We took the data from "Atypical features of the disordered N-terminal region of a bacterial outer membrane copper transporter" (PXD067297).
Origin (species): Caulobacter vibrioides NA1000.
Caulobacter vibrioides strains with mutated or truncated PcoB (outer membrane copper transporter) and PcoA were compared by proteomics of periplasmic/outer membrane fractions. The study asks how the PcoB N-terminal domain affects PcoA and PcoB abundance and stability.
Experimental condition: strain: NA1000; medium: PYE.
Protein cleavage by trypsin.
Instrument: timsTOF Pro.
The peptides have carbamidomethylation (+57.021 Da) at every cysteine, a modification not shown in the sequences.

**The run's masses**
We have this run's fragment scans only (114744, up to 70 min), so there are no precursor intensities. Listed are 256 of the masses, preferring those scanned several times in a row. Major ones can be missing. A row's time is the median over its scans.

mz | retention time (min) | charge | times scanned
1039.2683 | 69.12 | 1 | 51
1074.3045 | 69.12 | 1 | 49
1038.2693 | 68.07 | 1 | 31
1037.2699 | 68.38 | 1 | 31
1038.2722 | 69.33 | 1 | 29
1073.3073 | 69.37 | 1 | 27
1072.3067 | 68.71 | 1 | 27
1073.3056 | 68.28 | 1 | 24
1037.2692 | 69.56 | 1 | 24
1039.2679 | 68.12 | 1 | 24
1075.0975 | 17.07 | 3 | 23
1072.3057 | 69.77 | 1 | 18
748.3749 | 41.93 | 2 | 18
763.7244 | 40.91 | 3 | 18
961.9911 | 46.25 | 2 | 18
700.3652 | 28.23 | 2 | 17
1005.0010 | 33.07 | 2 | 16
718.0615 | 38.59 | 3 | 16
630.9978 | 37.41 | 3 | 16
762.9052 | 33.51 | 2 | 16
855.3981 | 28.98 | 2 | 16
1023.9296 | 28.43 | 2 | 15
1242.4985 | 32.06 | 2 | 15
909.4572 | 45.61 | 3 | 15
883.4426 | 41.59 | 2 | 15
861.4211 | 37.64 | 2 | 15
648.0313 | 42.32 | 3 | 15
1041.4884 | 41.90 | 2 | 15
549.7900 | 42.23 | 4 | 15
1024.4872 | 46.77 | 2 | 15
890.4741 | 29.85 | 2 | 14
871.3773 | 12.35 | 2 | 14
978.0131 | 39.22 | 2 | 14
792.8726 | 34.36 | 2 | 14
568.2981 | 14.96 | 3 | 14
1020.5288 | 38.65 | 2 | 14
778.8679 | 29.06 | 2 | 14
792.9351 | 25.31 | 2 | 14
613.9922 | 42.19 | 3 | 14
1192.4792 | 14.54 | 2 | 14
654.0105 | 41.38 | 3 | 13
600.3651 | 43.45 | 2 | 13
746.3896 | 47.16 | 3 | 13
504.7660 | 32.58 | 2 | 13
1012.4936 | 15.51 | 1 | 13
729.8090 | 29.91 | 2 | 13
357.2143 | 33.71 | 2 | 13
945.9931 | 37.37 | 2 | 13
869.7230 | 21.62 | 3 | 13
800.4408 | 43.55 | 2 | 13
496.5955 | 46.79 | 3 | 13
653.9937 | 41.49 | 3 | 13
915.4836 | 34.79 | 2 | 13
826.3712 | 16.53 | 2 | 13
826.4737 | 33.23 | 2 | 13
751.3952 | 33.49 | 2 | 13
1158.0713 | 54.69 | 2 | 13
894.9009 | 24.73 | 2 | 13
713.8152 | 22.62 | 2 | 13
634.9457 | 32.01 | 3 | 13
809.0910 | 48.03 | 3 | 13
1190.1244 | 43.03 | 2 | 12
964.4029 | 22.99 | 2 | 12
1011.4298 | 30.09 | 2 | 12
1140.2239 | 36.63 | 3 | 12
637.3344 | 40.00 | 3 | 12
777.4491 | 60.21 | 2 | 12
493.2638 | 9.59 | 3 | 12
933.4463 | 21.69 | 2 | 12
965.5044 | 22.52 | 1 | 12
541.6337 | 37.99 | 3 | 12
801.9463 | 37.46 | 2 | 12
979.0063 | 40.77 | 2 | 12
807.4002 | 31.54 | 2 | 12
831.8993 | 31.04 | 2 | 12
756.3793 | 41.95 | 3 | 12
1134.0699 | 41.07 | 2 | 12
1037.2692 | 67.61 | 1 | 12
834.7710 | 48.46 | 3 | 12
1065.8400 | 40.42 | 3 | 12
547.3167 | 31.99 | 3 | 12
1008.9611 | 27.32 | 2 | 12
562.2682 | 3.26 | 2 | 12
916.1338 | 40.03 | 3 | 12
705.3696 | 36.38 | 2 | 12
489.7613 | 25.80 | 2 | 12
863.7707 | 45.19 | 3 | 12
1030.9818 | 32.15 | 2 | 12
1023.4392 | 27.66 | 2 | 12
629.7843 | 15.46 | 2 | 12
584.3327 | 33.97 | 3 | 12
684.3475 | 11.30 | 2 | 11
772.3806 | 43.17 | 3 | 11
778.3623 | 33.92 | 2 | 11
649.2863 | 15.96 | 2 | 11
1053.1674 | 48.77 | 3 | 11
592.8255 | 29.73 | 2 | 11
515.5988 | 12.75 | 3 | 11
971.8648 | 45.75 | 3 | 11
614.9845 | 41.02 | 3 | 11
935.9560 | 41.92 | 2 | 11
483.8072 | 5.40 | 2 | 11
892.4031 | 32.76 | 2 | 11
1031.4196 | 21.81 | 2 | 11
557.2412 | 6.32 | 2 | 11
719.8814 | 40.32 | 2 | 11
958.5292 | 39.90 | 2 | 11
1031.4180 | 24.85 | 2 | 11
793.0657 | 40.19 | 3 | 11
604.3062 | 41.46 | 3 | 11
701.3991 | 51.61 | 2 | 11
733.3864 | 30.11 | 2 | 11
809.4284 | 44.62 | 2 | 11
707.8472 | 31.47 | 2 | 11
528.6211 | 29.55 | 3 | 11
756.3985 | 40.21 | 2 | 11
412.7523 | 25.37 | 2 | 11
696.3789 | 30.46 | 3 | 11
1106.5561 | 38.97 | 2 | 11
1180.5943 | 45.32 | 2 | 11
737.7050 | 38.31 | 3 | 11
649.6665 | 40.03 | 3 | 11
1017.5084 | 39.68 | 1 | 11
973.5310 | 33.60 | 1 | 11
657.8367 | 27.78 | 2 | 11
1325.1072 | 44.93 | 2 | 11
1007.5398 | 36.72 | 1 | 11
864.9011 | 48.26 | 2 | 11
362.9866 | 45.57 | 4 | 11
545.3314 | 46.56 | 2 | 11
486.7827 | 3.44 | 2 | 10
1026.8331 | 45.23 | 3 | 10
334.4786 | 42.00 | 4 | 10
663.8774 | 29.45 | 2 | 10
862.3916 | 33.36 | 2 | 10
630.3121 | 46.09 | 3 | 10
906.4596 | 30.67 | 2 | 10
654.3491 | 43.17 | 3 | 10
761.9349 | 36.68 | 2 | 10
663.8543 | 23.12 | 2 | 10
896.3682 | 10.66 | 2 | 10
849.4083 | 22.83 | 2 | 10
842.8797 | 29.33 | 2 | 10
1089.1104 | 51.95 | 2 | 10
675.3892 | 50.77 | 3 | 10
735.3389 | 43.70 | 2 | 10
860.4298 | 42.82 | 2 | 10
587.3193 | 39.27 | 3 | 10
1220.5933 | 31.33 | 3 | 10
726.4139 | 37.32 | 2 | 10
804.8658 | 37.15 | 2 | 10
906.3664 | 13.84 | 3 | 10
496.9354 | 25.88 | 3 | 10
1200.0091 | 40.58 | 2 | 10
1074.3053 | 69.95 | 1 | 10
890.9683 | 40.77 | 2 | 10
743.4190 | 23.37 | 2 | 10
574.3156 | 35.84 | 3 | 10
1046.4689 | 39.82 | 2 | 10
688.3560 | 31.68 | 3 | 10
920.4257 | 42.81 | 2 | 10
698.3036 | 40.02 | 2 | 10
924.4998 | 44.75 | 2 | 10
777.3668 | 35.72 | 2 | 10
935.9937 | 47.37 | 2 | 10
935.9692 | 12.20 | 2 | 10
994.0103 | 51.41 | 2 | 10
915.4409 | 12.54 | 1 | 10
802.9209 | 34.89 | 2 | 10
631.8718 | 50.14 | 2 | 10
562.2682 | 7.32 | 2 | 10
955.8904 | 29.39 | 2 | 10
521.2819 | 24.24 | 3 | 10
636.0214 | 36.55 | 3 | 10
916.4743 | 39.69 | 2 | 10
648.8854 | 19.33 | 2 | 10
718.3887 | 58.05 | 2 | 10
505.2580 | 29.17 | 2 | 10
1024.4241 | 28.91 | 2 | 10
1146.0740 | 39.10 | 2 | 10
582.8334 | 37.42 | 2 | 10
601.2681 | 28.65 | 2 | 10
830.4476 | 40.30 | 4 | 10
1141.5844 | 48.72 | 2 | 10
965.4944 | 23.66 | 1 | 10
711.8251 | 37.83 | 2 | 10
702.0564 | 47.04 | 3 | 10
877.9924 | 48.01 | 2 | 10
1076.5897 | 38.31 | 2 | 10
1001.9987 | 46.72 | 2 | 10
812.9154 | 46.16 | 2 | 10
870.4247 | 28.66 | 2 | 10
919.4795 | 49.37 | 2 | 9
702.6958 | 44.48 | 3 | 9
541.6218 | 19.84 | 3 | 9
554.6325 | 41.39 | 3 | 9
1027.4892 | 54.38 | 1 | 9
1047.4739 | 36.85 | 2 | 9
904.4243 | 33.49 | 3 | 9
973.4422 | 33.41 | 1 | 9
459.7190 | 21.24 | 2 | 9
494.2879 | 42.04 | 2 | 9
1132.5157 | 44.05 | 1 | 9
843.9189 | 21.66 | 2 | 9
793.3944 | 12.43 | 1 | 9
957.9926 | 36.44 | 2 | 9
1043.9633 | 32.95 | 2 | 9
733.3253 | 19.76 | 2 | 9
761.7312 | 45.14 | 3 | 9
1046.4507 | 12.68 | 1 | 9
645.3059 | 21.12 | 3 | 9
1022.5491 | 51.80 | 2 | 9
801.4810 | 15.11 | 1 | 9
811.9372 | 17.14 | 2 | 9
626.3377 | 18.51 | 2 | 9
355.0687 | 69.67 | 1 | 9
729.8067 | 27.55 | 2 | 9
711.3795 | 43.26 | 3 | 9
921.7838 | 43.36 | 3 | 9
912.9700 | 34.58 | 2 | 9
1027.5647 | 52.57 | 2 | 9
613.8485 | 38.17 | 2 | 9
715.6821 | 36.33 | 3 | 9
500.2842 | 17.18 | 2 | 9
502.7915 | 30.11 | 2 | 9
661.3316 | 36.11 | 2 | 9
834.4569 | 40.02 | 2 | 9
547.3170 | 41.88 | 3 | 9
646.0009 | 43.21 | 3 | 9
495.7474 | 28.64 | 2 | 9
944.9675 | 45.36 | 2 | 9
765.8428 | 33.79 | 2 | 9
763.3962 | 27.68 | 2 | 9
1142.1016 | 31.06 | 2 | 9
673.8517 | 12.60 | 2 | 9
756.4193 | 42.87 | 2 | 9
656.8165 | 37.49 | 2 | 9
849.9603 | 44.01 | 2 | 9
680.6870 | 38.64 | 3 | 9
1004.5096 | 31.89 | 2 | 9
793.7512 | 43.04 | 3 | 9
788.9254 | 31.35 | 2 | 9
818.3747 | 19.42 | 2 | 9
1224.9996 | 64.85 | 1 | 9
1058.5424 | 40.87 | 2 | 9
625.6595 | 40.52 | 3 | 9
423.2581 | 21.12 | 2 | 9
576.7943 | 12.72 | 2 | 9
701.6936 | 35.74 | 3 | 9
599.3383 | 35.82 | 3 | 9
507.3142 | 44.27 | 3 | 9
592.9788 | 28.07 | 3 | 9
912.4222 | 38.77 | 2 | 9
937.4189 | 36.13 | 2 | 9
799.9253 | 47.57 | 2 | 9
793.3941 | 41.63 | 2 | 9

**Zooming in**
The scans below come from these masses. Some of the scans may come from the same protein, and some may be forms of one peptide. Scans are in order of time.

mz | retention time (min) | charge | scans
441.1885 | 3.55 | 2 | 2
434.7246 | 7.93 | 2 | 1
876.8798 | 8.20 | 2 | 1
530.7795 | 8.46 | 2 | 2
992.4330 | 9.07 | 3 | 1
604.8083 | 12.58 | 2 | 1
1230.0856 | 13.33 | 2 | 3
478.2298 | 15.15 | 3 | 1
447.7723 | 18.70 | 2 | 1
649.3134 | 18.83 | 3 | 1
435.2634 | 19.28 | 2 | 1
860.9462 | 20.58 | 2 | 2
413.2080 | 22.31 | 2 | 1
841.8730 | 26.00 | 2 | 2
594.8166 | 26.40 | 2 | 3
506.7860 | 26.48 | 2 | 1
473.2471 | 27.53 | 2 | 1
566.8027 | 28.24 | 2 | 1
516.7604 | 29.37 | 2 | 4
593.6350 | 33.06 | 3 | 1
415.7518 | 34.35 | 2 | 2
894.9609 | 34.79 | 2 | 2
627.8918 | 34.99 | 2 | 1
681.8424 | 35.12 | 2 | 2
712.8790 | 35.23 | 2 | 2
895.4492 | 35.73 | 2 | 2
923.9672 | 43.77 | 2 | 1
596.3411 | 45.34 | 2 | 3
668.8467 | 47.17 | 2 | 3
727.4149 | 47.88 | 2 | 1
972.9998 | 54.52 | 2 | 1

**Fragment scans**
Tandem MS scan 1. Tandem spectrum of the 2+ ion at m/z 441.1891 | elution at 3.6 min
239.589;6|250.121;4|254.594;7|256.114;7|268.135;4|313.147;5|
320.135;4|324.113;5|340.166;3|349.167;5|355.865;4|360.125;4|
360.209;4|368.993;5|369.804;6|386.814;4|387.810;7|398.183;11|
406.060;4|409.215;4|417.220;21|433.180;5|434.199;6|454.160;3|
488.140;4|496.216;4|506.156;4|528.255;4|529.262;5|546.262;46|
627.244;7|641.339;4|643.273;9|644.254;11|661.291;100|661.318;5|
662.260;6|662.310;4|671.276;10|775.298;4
Peptide matches:
#1 GYDENQR | 0.98
From: Colicin V production protein CvpA (CCNA_01731, A0A0H3CA62)
Matched peaks: 417.220 = y3; 528.255 = y4-H2O; 546.262 = y4; 643.273 = y5-H2O; 644.254 = y5-NH3; 661.291 = y5

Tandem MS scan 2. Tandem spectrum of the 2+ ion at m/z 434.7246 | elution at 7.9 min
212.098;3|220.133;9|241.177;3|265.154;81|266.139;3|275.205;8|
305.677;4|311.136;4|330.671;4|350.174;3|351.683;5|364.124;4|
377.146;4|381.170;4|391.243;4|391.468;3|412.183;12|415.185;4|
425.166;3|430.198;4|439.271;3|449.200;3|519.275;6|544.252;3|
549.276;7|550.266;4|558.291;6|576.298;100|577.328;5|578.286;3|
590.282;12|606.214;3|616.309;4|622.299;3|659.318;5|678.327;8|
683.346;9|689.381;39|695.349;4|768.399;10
Peptide matches: unassigned

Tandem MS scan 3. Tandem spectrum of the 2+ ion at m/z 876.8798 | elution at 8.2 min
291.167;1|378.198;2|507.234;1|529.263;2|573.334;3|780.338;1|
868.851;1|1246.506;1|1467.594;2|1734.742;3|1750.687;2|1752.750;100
Peptide matches:
#1 DAVKDGGDNTSGEESSGK | 0.90
From: Colicin V production protein CvpA (CCNA_01731, A0A0H3CA62)
Matched peaks: 291.167 = y3; 378.198 = y4; 507.234 = y5; 529.263 = b5; 780.338 = y8; 1246.506 = b13; 1467.594 = y15; 1752.750 = precursor

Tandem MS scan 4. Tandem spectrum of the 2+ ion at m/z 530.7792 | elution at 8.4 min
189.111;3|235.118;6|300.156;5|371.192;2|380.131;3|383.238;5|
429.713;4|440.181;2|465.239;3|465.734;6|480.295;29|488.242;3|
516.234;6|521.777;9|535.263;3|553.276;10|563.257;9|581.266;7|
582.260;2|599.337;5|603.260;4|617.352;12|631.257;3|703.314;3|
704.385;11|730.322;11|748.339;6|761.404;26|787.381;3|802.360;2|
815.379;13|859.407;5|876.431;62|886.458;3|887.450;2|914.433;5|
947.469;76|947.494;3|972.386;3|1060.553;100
Peptide matches:
#1 IADGSHPHVK | 0.99
From: Metal-dependent hydrolase (CCNA_02012, A0A0H3C8R5)
Matched peaks: 235.118 = int(HP); 300.156 = b3; 383.238 = y3; 429.713 = y8-H2O++; 465.239 = y9-H2O++; 480.295 = y4; 521.777 = precursor-H2O++; 553.276 = a6; 563.257 = b6-H2O; 581.266 = b6; 617.352 = y5; 704.385 = y6; 761.404 = y7; 787.381 = a8; 815.379 = b8; 859.407 = y8-NH3; 876.431 = y8; 947.469 = y9; 1060.553 = precursor

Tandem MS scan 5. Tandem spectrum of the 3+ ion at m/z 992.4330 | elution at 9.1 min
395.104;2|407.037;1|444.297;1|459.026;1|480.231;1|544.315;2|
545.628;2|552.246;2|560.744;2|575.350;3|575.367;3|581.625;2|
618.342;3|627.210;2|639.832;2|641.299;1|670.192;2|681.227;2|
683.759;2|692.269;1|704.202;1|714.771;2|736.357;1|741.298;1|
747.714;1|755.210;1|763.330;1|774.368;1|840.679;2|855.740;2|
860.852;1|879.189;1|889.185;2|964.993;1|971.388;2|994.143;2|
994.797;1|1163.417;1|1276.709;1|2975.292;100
Peptide matches: unidentified

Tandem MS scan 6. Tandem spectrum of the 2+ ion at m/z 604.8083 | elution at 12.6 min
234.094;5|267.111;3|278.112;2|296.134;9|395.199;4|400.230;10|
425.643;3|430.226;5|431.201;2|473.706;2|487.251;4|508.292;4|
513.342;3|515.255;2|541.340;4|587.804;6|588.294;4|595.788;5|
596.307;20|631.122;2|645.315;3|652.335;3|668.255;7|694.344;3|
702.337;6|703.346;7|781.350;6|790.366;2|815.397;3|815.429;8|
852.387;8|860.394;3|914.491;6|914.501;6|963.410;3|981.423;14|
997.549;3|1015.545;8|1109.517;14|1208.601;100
Peptide matches: unknown
A peptide near this m/z would explain some peaks: GHTVIGSAGGPEK (2+), giving 296.134 = b3; 430.226 = y4; 487.251 = y5; 508.292 = b5; 645.315 = y7; 702.337 = y8; 815.429 = y9; 914.491 = y10; 1015.545 = y11

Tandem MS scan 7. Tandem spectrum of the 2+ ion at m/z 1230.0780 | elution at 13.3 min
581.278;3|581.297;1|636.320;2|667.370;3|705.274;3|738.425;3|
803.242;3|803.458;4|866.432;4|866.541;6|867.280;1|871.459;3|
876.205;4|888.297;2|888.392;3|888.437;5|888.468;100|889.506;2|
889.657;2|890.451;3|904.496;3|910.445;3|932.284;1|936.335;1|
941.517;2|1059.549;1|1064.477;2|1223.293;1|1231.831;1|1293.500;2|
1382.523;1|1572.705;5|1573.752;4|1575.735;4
Peptide matches: no peptide assigned

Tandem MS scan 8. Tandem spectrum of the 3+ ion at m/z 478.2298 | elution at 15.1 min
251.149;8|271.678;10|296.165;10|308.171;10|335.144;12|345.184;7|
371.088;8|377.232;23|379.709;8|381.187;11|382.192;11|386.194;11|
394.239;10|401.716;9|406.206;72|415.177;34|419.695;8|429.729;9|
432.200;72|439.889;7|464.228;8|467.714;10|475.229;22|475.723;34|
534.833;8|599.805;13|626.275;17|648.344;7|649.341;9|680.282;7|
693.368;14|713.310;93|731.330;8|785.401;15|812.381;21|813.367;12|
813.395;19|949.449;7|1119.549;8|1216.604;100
Peptide matches:
#1 DTPGIHVSGHPCR | 0.99
From: Metal-dependent hydrolase (CCNA_02012, A0A0H3C8R5)
Matched peaks: 251.149 = int(IH); 308.171 = int(GIH); 335.144 = y2; 381.187 = int(HVSG); 406.206 = y11+++; 415.177 = y3-NH3; 432.200 = y3; 439.889 = y12+++; 475.229 = y8++; 599.805 = y11-H2O++; 626.275 = y5; 713.310 = y6; 812.381 = y7; 949.449 = y8; 1119.549 = y10; 1216.604 = y11

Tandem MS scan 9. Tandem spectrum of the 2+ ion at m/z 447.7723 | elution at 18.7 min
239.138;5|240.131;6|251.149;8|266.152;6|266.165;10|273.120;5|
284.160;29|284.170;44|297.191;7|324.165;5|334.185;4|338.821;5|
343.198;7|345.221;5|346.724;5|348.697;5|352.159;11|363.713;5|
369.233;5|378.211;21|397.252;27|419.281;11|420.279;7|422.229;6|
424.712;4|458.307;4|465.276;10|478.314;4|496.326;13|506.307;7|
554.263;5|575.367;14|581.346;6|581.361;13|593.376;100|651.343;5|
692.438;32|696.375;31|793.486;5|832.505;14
Peptide matches:
#1 TTVPVLHK | 0.99
From: AmpG protein (CCNA_00136, A0A0H3C4J9)
Matched peaks: 251.149 = int(LH); 284.160 = b3-H2O; 284.170 = y2; 297.191 = y5++; 346.724 = y6++; 397.252 = y3; 478.314 = y4-H2O; 496.326 = y4; 593.376 = y5; 692.438 = y6; 793.486 = y7

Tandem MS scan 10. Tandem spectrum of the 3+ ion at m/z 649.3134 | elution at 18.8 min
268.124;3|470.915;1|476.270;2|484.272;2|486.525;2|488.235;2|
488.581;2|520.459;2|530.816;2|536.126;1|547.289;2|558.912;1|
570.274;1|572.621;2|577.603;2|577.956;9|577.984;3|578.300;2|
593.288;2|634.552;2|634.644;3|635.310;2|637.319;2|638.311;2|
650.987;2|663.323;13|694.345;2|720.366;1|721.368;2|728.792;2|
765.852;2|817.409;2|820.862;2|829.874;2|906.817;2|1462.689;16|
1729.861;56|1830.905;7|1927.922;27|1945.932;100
Peptide matches:
#1 DTPGIHVSGHPCRDELR | 0.90
From: Metal-dependent hydrolase (CCNA_02012, A0A0H3C8R5)
Matched peaks: 570.274 = y9++; 663.323 = y11++; 720.366 = b7; 820.862 = b15-H2O++; 829.874 = b15++; 1462.689 = y12; 1729.861 = y15; 1830.905 = y16; 1945.932 = precursor

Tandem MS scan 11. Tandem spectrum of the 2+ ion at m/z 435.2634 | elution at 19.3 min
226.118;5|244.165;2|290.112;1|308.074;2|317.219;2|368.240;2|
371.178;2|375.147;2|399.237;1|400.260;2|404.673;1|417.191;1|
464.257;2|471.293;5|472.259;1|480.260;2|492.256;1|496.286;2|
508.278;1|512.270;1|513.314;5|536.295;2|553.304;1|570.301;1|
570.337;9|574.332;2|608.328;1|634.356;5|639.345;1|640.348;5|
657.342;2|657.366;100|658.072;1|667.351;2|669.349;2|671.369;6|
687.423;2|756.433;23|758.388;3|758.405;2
Peptide matches:
#1 IVSGPQIR | 0.99
From: Metal-dependent hydrolase (CCNA_02012, A0A0H3C8R5)
Matched peaks: 226.118 = int(PQ); 399.237 = y3-NH3; 496.286 = y4-NH3; 513.314 = y4; 553.304 = y5-NH3; 570.337 = y5; 639.345 = y6-H2O; 640.348 = y6-NH3; 657.366 = y6; 756.433 = y7

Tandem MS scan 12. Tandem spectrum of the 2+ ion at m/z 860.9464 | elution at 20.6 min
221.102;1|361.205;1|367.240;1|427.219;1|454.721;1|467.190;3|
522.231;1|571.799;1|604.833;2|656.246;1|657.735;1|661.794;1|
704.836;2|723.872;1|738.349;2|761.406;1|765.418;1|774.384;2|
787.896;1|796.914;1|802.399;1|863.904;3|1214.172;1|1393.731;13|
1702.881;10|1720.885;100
Peptide matches:
#1 EAEHTIRPIPTDDVK | 0.90
From: AmpG protein (CCNA_00136, A0A0H3C4J9)
Matched peaks: 361.205 = y3; 467.190 = b4; 738.349 = b13++; 787.896 = b14++; 1720.885 = precursor

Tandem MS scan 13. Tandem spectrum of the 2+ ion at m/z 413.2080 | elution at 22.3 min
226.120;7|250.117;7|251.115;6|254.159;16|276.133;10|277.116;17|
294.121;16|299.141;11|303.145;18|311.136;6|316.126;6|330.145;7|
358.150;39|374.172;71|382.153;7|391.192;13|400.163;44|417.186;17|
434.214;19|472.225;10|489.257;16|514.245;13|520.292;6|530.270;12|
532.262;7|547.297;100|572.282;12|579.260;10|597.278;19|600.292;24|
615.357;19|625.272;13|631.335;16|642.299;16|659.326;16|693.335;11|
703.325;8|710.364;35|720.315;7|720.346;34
Peptide matches: no reliable match

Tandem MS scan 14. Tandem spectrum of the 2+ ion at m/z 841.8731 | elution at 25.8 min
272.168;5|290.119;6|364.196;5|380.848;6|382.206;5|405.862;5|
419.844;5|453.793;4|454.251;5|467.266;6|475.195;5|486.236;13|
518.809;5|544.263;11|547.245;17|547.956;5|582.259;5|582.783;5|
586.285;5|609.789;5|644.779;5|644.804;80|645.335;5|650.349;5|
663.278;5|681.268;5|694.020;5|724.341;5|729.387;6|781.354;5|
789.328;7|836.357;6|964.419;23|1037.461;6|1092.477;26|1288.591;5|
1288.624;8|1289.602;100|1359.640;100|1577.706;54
Peptide matches: unidentified

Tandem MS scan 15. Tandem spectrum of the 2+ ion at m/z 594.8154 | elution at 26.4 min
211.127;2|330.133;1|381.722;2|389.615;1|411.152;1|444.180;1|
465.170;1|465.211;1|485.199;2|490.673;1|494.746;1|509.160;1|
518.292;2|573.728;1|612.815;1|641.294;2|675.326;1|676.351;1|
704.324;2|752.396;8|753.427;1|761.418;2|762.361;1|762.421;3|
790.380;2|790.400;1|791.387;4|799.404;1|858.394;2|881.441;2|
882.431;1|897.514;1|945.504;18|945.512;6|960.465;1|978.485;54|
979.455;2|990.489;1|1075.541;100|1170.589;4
Peptide matches:
#1 LPPESFTAAGAK | 0.90
From: AmpG protein (CCNA_00136, A0A0H3C4J9)
Matched peaks: 518.292 = y6; 752.396 = y8; 881.441 = y9; 960.465 = y10-H2O; 978.485 = y10; 1075.541 = y11

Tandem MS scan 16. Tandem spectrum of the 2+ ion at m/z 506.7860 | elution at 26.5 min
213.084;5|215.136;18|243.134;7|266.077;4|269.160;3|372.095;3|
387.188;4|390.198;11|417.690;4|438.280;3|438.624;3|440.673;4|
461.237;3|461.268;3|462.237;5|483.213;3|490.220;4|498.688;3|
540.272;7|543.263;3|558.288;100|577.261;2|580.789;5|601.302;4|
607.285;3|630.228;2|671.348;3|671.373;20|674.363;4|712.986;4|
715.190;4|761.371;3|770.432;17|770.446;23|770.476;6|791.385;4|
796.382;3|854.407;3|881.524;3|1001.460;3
Peptide matches:
#1 EIVIPAGADK | 0.99
From: NADH-quinone oxidoreductase subunit H (nuoH, Q9A6Y1)
Matched peaks: 243.134 = b2; 390.198 = y4; 461.237 = y5; 558.288 = y6; 671.373 = y7; 770.446 = y8

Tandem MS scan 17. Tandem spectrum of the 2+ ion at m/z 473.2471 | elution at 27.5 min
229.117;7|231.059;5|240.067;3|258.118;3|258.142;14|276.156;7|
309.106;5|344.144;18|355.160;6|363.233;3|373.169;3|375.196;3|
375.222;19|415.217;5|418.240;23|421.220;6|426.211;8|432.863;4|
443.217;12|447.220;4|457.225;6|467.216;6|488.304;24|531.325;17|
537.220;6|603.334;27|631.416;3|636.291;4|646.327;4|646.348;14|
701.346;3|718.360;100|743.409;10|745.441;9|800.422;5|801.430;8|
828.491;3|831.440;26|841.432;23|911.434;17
Peptide matches:
#1 NLDDLVEK | 0.99
From: Colicin V production protein CvpA (CCNA_01731, A0A0H3CA62)
Matched peaks: 229.117 = int(LD); 231.059 = int(DD); 258.142 = y2-H2O; 276.156 = y2; 344.144 = int(LDD); 375.222 = y3; 457.225 = int(LDDL); 488.304 = y4; 603.334 = y5; 718.360 = y6; 831.440 = y7

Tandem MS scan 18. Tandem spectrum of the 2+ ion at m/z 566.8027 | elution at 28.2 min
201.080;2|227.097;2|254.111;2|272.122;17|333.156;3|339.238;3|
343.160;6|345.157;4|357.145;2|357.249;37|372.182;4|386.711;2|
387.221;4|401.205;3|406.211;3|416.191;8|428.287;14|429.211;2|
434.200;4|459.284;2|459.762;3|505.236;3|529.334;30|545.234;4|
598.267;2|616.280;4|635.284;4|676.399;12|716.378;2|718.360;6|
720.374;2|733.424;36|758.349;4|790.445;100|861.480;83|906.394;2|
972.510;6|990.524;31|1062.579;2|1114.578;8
Peptide matches:
#1 AAEAGGFTAPLK | 0.99
From: AmpG protein (CCNA_00136, A0A0H3C4J9)
Matched peaks: 254.111 = b3-H2O; 272.122 = b3; 333.156 = int(AGGF); 339.238 = y3-H2O; 343.160 = b4; 357.249 = y3; 428.287 = y4; 529.334 = y5; 676.399 = y6; 733.424 = y7; 758.349 = b9-H2O; 790.445 = y8; 861.480 = y9; 972.510 = y10-H2O; 990.524 = y10

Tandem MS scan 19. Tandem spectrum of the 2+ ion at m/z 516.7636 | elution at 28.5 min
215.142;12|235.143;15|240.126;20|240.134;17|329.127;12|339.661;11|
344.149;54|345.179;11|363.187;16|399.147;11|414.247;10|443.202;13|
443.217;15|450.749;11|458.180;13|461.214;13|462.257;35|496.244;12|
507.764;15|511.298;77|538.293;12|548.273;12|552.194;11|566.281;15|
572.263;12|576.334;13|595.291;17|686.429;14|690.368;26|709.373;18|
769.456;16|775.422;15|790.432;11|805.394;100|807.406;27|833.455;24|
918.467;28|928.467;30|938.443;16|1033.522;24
Against scan 17, the neutral mass is about 87.03 Da heavier. Shifted by that mass: scan 17's y2 to 363.187 (y3 here), y3 to 462.257 (y4 here), y5 to 690.368 (y6 here), y6 to 805.394 (y7 here), y7 to 918.467 (y8 here).
Peptide matches:
#1 NLDDLVEKS | 0.99
From: Colicin V production protein CvpA (CCNA_01731, A0A0H3CA62)
Matched peaks: 345.179 = y3-H2O; 363.187 = y3; 443.217 = int(DDLV); 462.257 = y4; 507.764 = precursor-H2O++; 690.368 = y6; 805.394 = y7; 918.467 = y8

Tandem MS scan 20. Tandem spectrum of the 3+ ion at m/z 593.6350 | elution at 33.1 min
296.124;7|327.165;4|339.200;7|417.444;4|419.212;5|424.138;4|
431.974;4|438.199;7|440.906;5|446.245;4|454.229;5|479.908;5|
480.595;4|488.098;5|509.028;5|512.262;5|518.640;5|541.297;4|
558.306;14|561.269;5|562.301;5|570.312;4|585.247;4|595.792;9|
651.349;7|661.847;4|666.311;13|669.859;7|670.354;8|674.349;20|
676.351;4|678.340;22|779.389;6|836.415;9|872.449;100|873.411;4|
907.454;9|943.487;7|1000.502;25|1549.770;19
Peptide matches:
#1 IDPDPQLGAPTDEAAIR | 0.90
From: Metal-dependent hydrolase (CCNA_02012, A0A0H3C8R5)
Matched peaks: 327.165 = int(GAPT); 438.199 = int(PDPQ); 454.229 = int(DPQL); 666.311 = b6; 669.859 = y13++; 674.349 = y6; 779.389 = b7; 836.415 = b8; 872.449 = y8; 907.454 = b9; 943.487 = y9; 1000.502 = y10

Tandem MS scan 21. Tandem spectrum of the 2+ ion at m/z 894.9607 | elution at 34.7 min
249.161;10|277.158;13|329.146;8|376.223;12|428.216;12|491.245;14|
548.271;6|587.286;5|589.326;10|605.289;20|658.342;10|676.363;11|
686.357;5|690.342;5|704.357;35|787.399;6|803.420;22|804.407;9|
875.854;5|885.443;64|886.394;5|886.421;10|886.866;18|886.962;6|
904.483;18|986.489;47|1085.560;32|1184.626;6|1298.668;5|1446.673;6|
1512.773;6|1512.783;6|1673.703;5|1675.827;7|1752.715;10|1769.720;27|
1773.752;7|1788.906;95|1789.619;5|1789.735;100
Peptide matches:
#1 LYVDGGVVTPENGEALR | 0.99
From: Metal-dependent hydrolase (CCNA_02012, A0A0H3C8R5)
Matched peaks: 249.161 = a2; 277.158 = b2; 329.146 = int(VDGG); 376.223 = b3; 491.245 = b4; 548.271 = b5; 587.286 = b6-H2O; 605.289 = b6; 676.363 = a7; 686.357 = b7-H2O; 704.357 = b7; 803.420 = b8; 885.443 = y8; 904.483 = b9; 986.489 = y9; 1085.560 = y10; 1184.626 = y11; 1298.668 = y13; 1512.773 = y15; 1675.827 = y16; 1788.906 = precursor

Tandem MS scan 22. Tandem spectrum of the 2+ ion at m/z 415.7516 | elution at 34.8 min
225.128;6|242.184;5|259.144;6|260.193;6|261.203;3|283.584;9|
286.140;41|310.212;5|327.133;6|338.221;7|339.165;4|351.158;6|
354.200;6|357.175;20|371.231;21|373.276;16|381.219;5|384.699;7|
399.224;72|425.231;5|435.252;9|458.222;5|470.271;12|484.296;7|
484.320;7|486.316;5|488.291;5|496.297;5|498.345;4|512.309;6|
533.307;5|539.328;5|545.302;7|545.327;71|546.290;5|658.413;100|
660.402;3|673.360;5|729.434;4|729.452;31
Peptide matches:
#1 TALGDLIK | 0.99
From: Metal-dependent hydrolase (CCNA_02012, A0A0H3C8R5)
Matched peaks: 242.184 = y2-H2O; 260.193 = y2; 286.140 = int(LGD); 357.175 = int(ALGD); 373.276 = y3; 399.224 = int(LGDL); 458.222 = b5; 545.327 = y5; 658.413 = y6; 729.452 = y7

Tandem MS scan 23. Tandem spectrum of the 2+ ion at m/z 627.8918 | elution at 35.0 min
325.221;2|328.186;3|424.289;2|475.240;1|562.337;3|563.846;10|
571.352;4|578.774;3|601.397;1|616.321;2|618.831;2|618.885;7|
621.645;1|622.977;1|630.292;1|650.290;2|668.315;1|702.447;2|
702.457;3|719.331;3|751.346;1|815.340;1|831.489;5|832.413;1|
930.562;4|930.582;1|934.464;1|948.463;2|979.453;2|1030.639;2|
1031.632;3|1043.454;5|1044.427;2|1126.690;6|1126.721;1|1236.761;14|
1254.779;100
Peptide matches:
#1 KPVVETTVLRI | 0.50
#2 KPVVETTVLRL | 0.50
From: Metal-dependent hydrolase (CCNA_02012, A0A0H3C8R5)
Matched peaks (top candidate): 325.221 = b3; 328.186 = int(VVE); 424.289 = b4; 562.337 = b10++; 563.846 = y10++; 601.397 = y5; 618.885 = precursor-H2O++; 702.447 = y6; 831.489 = y7; 930.562 = y8; 1126.690 = y10; 1254.779 = precursor

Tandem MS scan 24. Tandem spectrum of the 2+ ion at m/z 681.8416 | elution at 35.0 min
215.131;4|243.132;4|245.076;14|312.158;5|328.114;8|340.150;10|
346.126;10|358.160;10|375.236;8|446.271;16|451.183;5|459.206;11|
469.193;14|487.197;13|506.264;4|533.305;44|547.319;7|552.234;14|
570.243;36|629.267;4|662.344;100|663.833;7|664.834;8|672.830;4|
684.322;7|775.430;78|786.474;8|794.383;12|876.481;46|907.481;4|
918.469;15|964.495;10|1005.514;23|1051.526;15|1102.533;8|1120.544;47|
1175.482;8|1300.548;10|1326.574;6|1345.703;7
Peptide matches:
#1 EIDETIESAISR | 0.99
From: Metal-dependent hydrolase (CCNA_02012, A0A0H3C8R5)
Matched peaks: 243.132 = b2; 245.076 = int(DE); 328.114 = int(DET-H2O); 340.150 = b3-H2O; 346.126 = int(DET); 358.160 = b3; 375.236 = y3; 446.271 = y4; 459.206 = a4; 469.193 = b4-H2O; 487.197 = b4; 533.305 = y5; 570.243 = b5-H2O; 662.344 = y6; 672.830 = precursor-H2O++; 775.430 = y7; 876.481 = y8; 1005.514 = y9; 1102.533 = y10-H2O; 1120.544 = y10

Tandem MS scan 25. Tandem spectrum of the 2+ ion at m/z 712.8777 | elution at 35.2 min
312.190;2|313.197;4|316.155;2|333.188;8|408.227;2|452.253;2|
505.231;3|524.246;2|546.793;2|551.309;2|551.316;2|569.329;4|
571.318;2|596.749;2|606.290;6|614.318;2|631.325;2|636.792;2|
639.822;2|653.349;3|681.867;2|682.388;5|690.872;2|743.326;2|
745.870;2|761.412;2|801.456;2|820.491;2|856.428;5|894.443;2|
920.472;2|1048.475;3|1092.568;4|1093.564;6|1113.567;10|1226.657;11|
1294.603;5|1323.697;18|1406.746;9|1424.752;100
Peptide matches:
#1 TPLGTVLHTGDWK | 0.99
From: Metal-dependent hydrolase (CCNA_02012, A0A0H3C8R5)
Matched peaks: 312.190 = b3; 333.188 = y2; 452.253 = b5-H2O; 505.231 = y4; 546.793 = b11++; 551.316 = b6-H2O; 569.329 = b6; 606.290 = y5; 639.822 = b12++; 653.349 = y12-H2O++; 801.456 = b8-H2O; 856.428 = y7; 1092.568 = b11; 1113.567 = y10; 1226.657 = y11; 1323.697 = y12; 1424.752 = precursor

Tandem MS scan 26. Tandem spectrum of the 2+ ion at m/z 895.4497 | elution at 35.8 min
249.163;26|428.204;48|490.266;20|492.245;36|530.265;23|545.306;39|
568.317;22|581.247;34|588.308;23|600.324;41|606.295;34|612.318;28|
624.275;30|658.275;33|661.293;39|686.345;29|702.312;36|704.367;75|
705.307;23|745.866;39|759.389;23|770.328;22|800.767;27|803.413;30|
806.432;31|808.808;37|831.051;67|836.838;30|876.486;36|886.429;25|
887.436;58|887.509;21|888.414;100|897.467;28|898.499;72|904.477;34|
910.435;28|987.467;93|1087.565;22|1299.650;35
Relative to scan 21, this peptide measures about 0.98 Da heavier. The peaks in common include scan 21's b7 and b9. Moved by the same mass: scan 21's y8 to 886.429, y9 to 987.467, y13 to 1299.650.
Peptide matches:
#1 LYVDGGVVTPEN(+0.98)GEALR | 0.85
From: Metal-dependent hydrolase (CCNA_02012, A0A0H3C8R5)
Matched peaks: 249.163 = a2; 530.265 = b5-H2O; 545.306 = y5; 686.345 = b7-H2O; 704.367 = b7; 876.486 = a9; 886.429 = y8; 904.477 = b9; 987.467 = y9; 1299.650 = y13

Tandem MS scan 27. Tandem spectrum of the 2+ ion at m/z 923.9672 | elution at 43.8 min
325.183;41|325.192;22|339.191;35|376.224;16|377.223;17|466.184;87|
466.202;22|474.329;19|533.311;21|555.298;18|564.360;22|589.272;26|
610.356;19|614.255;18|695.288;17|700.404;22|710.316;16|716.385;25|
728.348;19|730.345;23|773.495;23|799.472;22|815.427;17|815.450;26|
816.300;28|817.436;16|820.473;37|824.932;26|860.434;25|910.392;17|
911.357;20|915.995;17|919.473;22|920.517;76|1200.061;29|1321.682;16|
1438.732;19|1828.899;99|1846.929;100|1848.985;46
Peptide matches:
#1 QAPDAMLAETPTLVAYR | 0.60
From: Glutathione S-transferase (CCNA_02995, A0A0H3CDM5), if the peptide is right
Matched peaks: 466.202 = b5-NH3; 614.255 = b6; 710.316 = b7-NH3; 815.427 = y15-H2O++; 910.392 = b9-NH3; 920.517 = y8; 1438.732 = b14; 1846.929 = precursor

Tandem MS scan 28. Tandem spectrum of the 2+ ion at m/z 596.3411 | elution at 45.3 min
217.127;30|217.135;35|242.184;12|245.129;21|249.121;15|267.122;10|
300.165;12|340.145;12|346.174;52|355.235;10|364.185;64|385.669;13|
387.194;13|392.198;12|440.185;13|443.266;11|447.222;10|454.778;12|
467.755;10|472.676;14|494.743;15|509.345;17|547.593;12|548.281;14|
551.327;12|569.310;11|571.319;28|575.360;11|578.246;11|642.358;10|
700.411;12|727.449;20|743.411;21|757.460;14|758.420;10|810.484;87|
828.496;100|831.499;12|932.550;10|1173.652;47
Peptide matches:
#1 LKAPVFATPFT | 0.80
From: Metal-dependent hydrolase (CCNA_02012, A0A0H3C8R5), if the peptide is right
Matched peaks: 217.135 = int(PF-CO); 242.184 = b2; 245.129 = int(PF); 249.121 = y2-H2O; 346.174 = y3-H2O; 364.185 = y3; 447.222 = y4-H2O; 509.345 = b5; 727.449 = b7; 810.484 = b8-H2O; 828.496 = b8

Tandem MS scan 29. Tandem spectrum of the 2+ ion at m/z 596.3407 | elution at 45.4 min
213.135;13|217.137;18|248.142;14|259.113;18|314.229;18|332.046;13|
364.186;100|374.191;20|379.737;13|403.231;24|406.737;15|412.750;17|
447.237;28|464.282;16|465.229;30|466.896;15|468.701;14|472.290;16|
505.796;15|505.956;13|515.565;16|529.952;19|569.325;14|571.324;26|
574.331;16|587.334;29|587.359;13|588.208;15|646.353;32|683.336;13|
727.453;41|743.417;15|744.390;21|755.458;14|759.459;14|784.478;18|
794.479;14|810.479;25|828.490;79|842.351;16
Peptide matches:
#1 LKAPVFATPFT | 0.50
From: Metal-dependent hydrolase (CCNA_02012, A0A0H3C8R5), if the peptide is right
Matched peaks: 364.186 = y3; 465.229 = y4; 587.334 = precursor-H2O++; 683.336 = y6; 727.453 = b7; 810.479 = b8-H2O; 828.490 = b8

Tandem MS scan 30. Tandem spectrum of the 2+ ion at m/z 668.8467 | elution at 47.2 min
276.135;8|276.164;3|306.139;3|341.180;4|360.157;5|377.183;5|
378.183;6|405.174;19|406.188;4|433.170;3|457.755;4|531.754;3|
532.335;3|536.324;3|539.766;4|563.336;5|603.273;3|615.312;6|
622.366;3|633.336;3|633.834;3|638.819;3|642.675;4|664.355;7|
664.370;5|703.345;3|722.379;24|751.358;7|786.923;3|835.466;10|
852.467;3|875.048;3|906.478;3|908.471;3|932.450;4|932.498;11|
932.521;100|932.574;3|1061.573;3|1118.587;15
Peptide matches:
#1 AFGEPLGEFLTR | 0.99
From: AmpG protein (CCNA_00136, A0A0H3C4J9)
Matched peaks: 276.135 = b3; 276.164 = y2; 377.183 = a4; 405.174 = b4; 457.755 = y8-H2O++; 536.324 = y4; 615.312 = b6; 633.336 = y11++; 633.834 = y11++ isotope; 722.379 = y6; 835.466 = y7; 932.521 = y8; 1061.573 = y9; 1118.587 = y10

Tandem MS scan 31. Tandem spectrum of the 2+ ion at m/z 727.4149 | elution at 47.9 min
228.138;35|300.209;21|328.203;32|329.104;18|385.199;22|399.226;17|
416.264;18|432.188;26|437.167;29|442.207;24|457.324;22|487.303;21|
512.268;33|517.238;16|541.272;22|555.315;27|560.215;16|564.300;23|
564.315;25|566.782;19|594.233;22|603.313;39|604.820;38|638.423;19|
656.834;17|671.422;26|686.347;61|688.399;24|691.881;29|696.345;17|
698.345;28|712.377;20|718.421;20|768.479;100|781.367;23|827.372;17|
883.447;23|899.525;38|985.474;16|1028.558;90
Peptide matches:
#1 AVGVVEMPIAAIAGR | 0.99
From: Transporter, drug/metabolite exporter family (CCNA_01611, A0A0H3C717)
Matched peaks: 228.138 = b3; 416.264 = y4; 487.303 = y5; 555.315 = b6; 564.315 = y11++; 671.422 = y7; 686.347 = b7; 691.881 = y14++; 718.421 = precursor-H2O++; 768.479 = y8; 899.525 = y9; 1028.558 = y10

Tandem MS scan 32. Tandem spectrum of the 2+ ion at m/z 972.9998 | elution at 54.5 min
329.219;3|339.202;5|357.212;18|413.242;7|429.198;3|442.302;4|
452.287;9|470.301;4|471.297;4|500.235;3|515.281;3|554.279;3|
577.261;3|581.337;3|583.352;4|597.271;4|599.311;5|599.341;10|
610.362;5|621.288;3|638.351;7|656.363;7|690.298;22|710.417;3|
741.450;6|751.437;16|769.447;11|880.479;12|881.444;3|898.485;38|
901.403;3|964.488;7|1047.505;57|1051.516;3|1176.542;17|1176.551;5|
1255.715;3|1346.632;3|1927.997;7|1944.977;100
Peptide matches:
#1 SVGLLEGLEPFINDDQAK | 0.90
From: Metal-dependent hydrolase (CCNA_02012, A0A0H3C8R5)
Matched peaks: 329.219 = a4; 339.202 = b4-H2O; 357.212 = b4; 429.198 = int(EGLE); 442.302 = a5; 452.287 = b5-H2O; 470.301 = b5; 581.337 = b6-H2O; 599.341 = b6; 638.351 = b7-H2O; 656.363 = b7; 690.298 = y6; 741.450 = a8; 751.437 = b8-H2O; 769.447 = b8; 880.479 = b9-H2O; 898.485 = b9; 964.488 = precursor-NH3++; 1047.505 = y9; 1176.551 = y10; 1255.715 = b12; 1346.632 = y12; 1944.977 = precursor

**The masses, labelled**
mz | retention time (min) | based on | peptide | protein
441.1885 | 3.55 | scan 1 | GYDENQR | Colicin V production protein CvpA (A0A0H3CA62)
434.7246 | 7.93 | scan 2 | unlabelled | -
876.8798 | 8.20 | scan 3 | DAVKDGGDNTSGEESSGK | Colicin V production protein CvpA (A0A0H3CA62)
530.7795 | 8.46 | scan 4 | IADGSHPHVK | Metal-dependent hydrolase (A0A0H3C8R5)
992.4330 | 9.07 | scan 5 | unlabelled | -
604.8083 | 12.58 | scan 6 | unlabelled | -
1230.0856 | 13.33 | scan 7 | unlabelled | -
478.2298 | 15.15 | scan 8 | DTPGIHVSGHPCR | Metal-dependent hydrolase (A0A0H3C8R5)
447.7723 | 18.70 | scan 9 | TTVPVLHK | AmpG protein (A0A0H3C4J9)
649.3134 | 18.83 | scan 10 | DTPGIHVSGHPCRDELR | Metal-dependent hydrolase (A0A0H3C8R5)
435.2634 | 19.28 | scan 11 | IVSGPQIR | Metal-dependent hydrolase (A0A0H3C8R5)
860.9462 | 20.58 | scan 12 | EAEHTIRPIPTDDVK | AmpG protein (A0A0H3C4J9)
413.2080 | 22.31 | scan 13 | unlabelled | -
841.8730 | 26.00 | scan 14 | unlabelled | -
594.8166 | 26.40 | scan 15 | LPPESFTAAGAK | AmpG protein (A0A0H3C4J9)
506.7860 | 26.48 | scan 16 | EIVIPAGADK | nuoH
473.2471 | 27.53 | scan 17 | NLDDLVEK | Colicin V production protein CvpA (A0A0H3CA62)
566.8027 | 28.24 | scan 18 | AAEAGGFTAPLK | AmpG protein (A0A0H3C4J9)
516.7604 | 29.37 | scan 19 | NLDDLVEKS | Colicin V production protein CvpA (A0A0H3CA62)
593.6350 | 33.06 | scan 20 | IDPDPQLGAPTDEAAIR | Metal-dependent hydrolase (A0A0H3C8R5)
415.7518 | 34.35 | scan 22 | TALGDLIK | Metal-dependent hydrolase (A0A0H3C8R5)
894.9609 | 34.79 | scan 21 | LYVDGGVVTPENGEALR | Metal-dependent hydrolase (A0A0H3C8R5)
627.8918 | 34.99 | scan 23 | KPVVETTVLRI (I or L uncertain) | Metal-dependent hydrolase (A0A0H3C8R5)
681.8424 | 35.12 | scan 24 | EIDETIESAISR | Metal-dependent hydrolase (A0A0H3C8R5)
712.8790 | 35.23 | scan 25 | TPLGTVLHTGDWK | Metal-dependent hydrolase (A0A0H3C8R5)
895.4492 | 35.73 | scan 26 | LYVDGGVVTPEN(+0.98)GEALR | Metal-dependent hydrolase (A0A0H3C8R5)
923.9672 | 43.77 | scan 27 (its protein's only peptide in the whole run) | QAPDAMLAETPTLVAYR (uncertain) | Glutathione S-transferase (A0A0H3CDM5), if the peptide is right (rests on one peptide)
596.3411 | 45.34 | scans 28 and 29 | LKAPVFATPFT (uncertain) | Metal-dependent hydrolase (A0A0H3C8R5), if the peptide is right
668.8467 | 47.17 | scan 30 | AFGEPLGEFLTR | AmpG protein (A0A0H3C4J9)
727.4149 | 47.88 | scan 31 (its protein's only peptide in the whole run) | AVGVVEMPIAAIAGR | Transporter, drug/metabolite exporter family (A0A0H3C717) (rests on one peptide)
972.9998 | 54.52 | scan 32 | SVGLLEGLEPFINDDQAK | Metal-dependent hydrolase (A0A0H3C8R5)

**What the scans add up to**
- Scans 1, 3, 17 and 19: 4 peptides of Colicin V production protein CvpA (CCNA_01731, A0A0H3CA62). These scans cover residues 170-194 and 196-204 of its 205 residues.
- Scans 4, 8, 10, 11, 20, 21, 22, 23, 24, 25, 26 and 32: 11 peptides of Metal-dependent hydrolase (CCNA_02012, A0A0H3C8R5). These scans cover residues 158-187, 218-225, 273-290, 315-324, 364-380, 443-459, 482-489, 525-536 and 549-559 of its 559 residues. Scans 28 and 29 may belong here too.
- Scans 9, 12, 15, 18 and 30: 5 peptides of AmpG protein (CCNA_00136, A0A0H3C4J9). These scans cover residues 83-90, 211-225, 315-326, 487-498 and 504-515 of its 559 residues.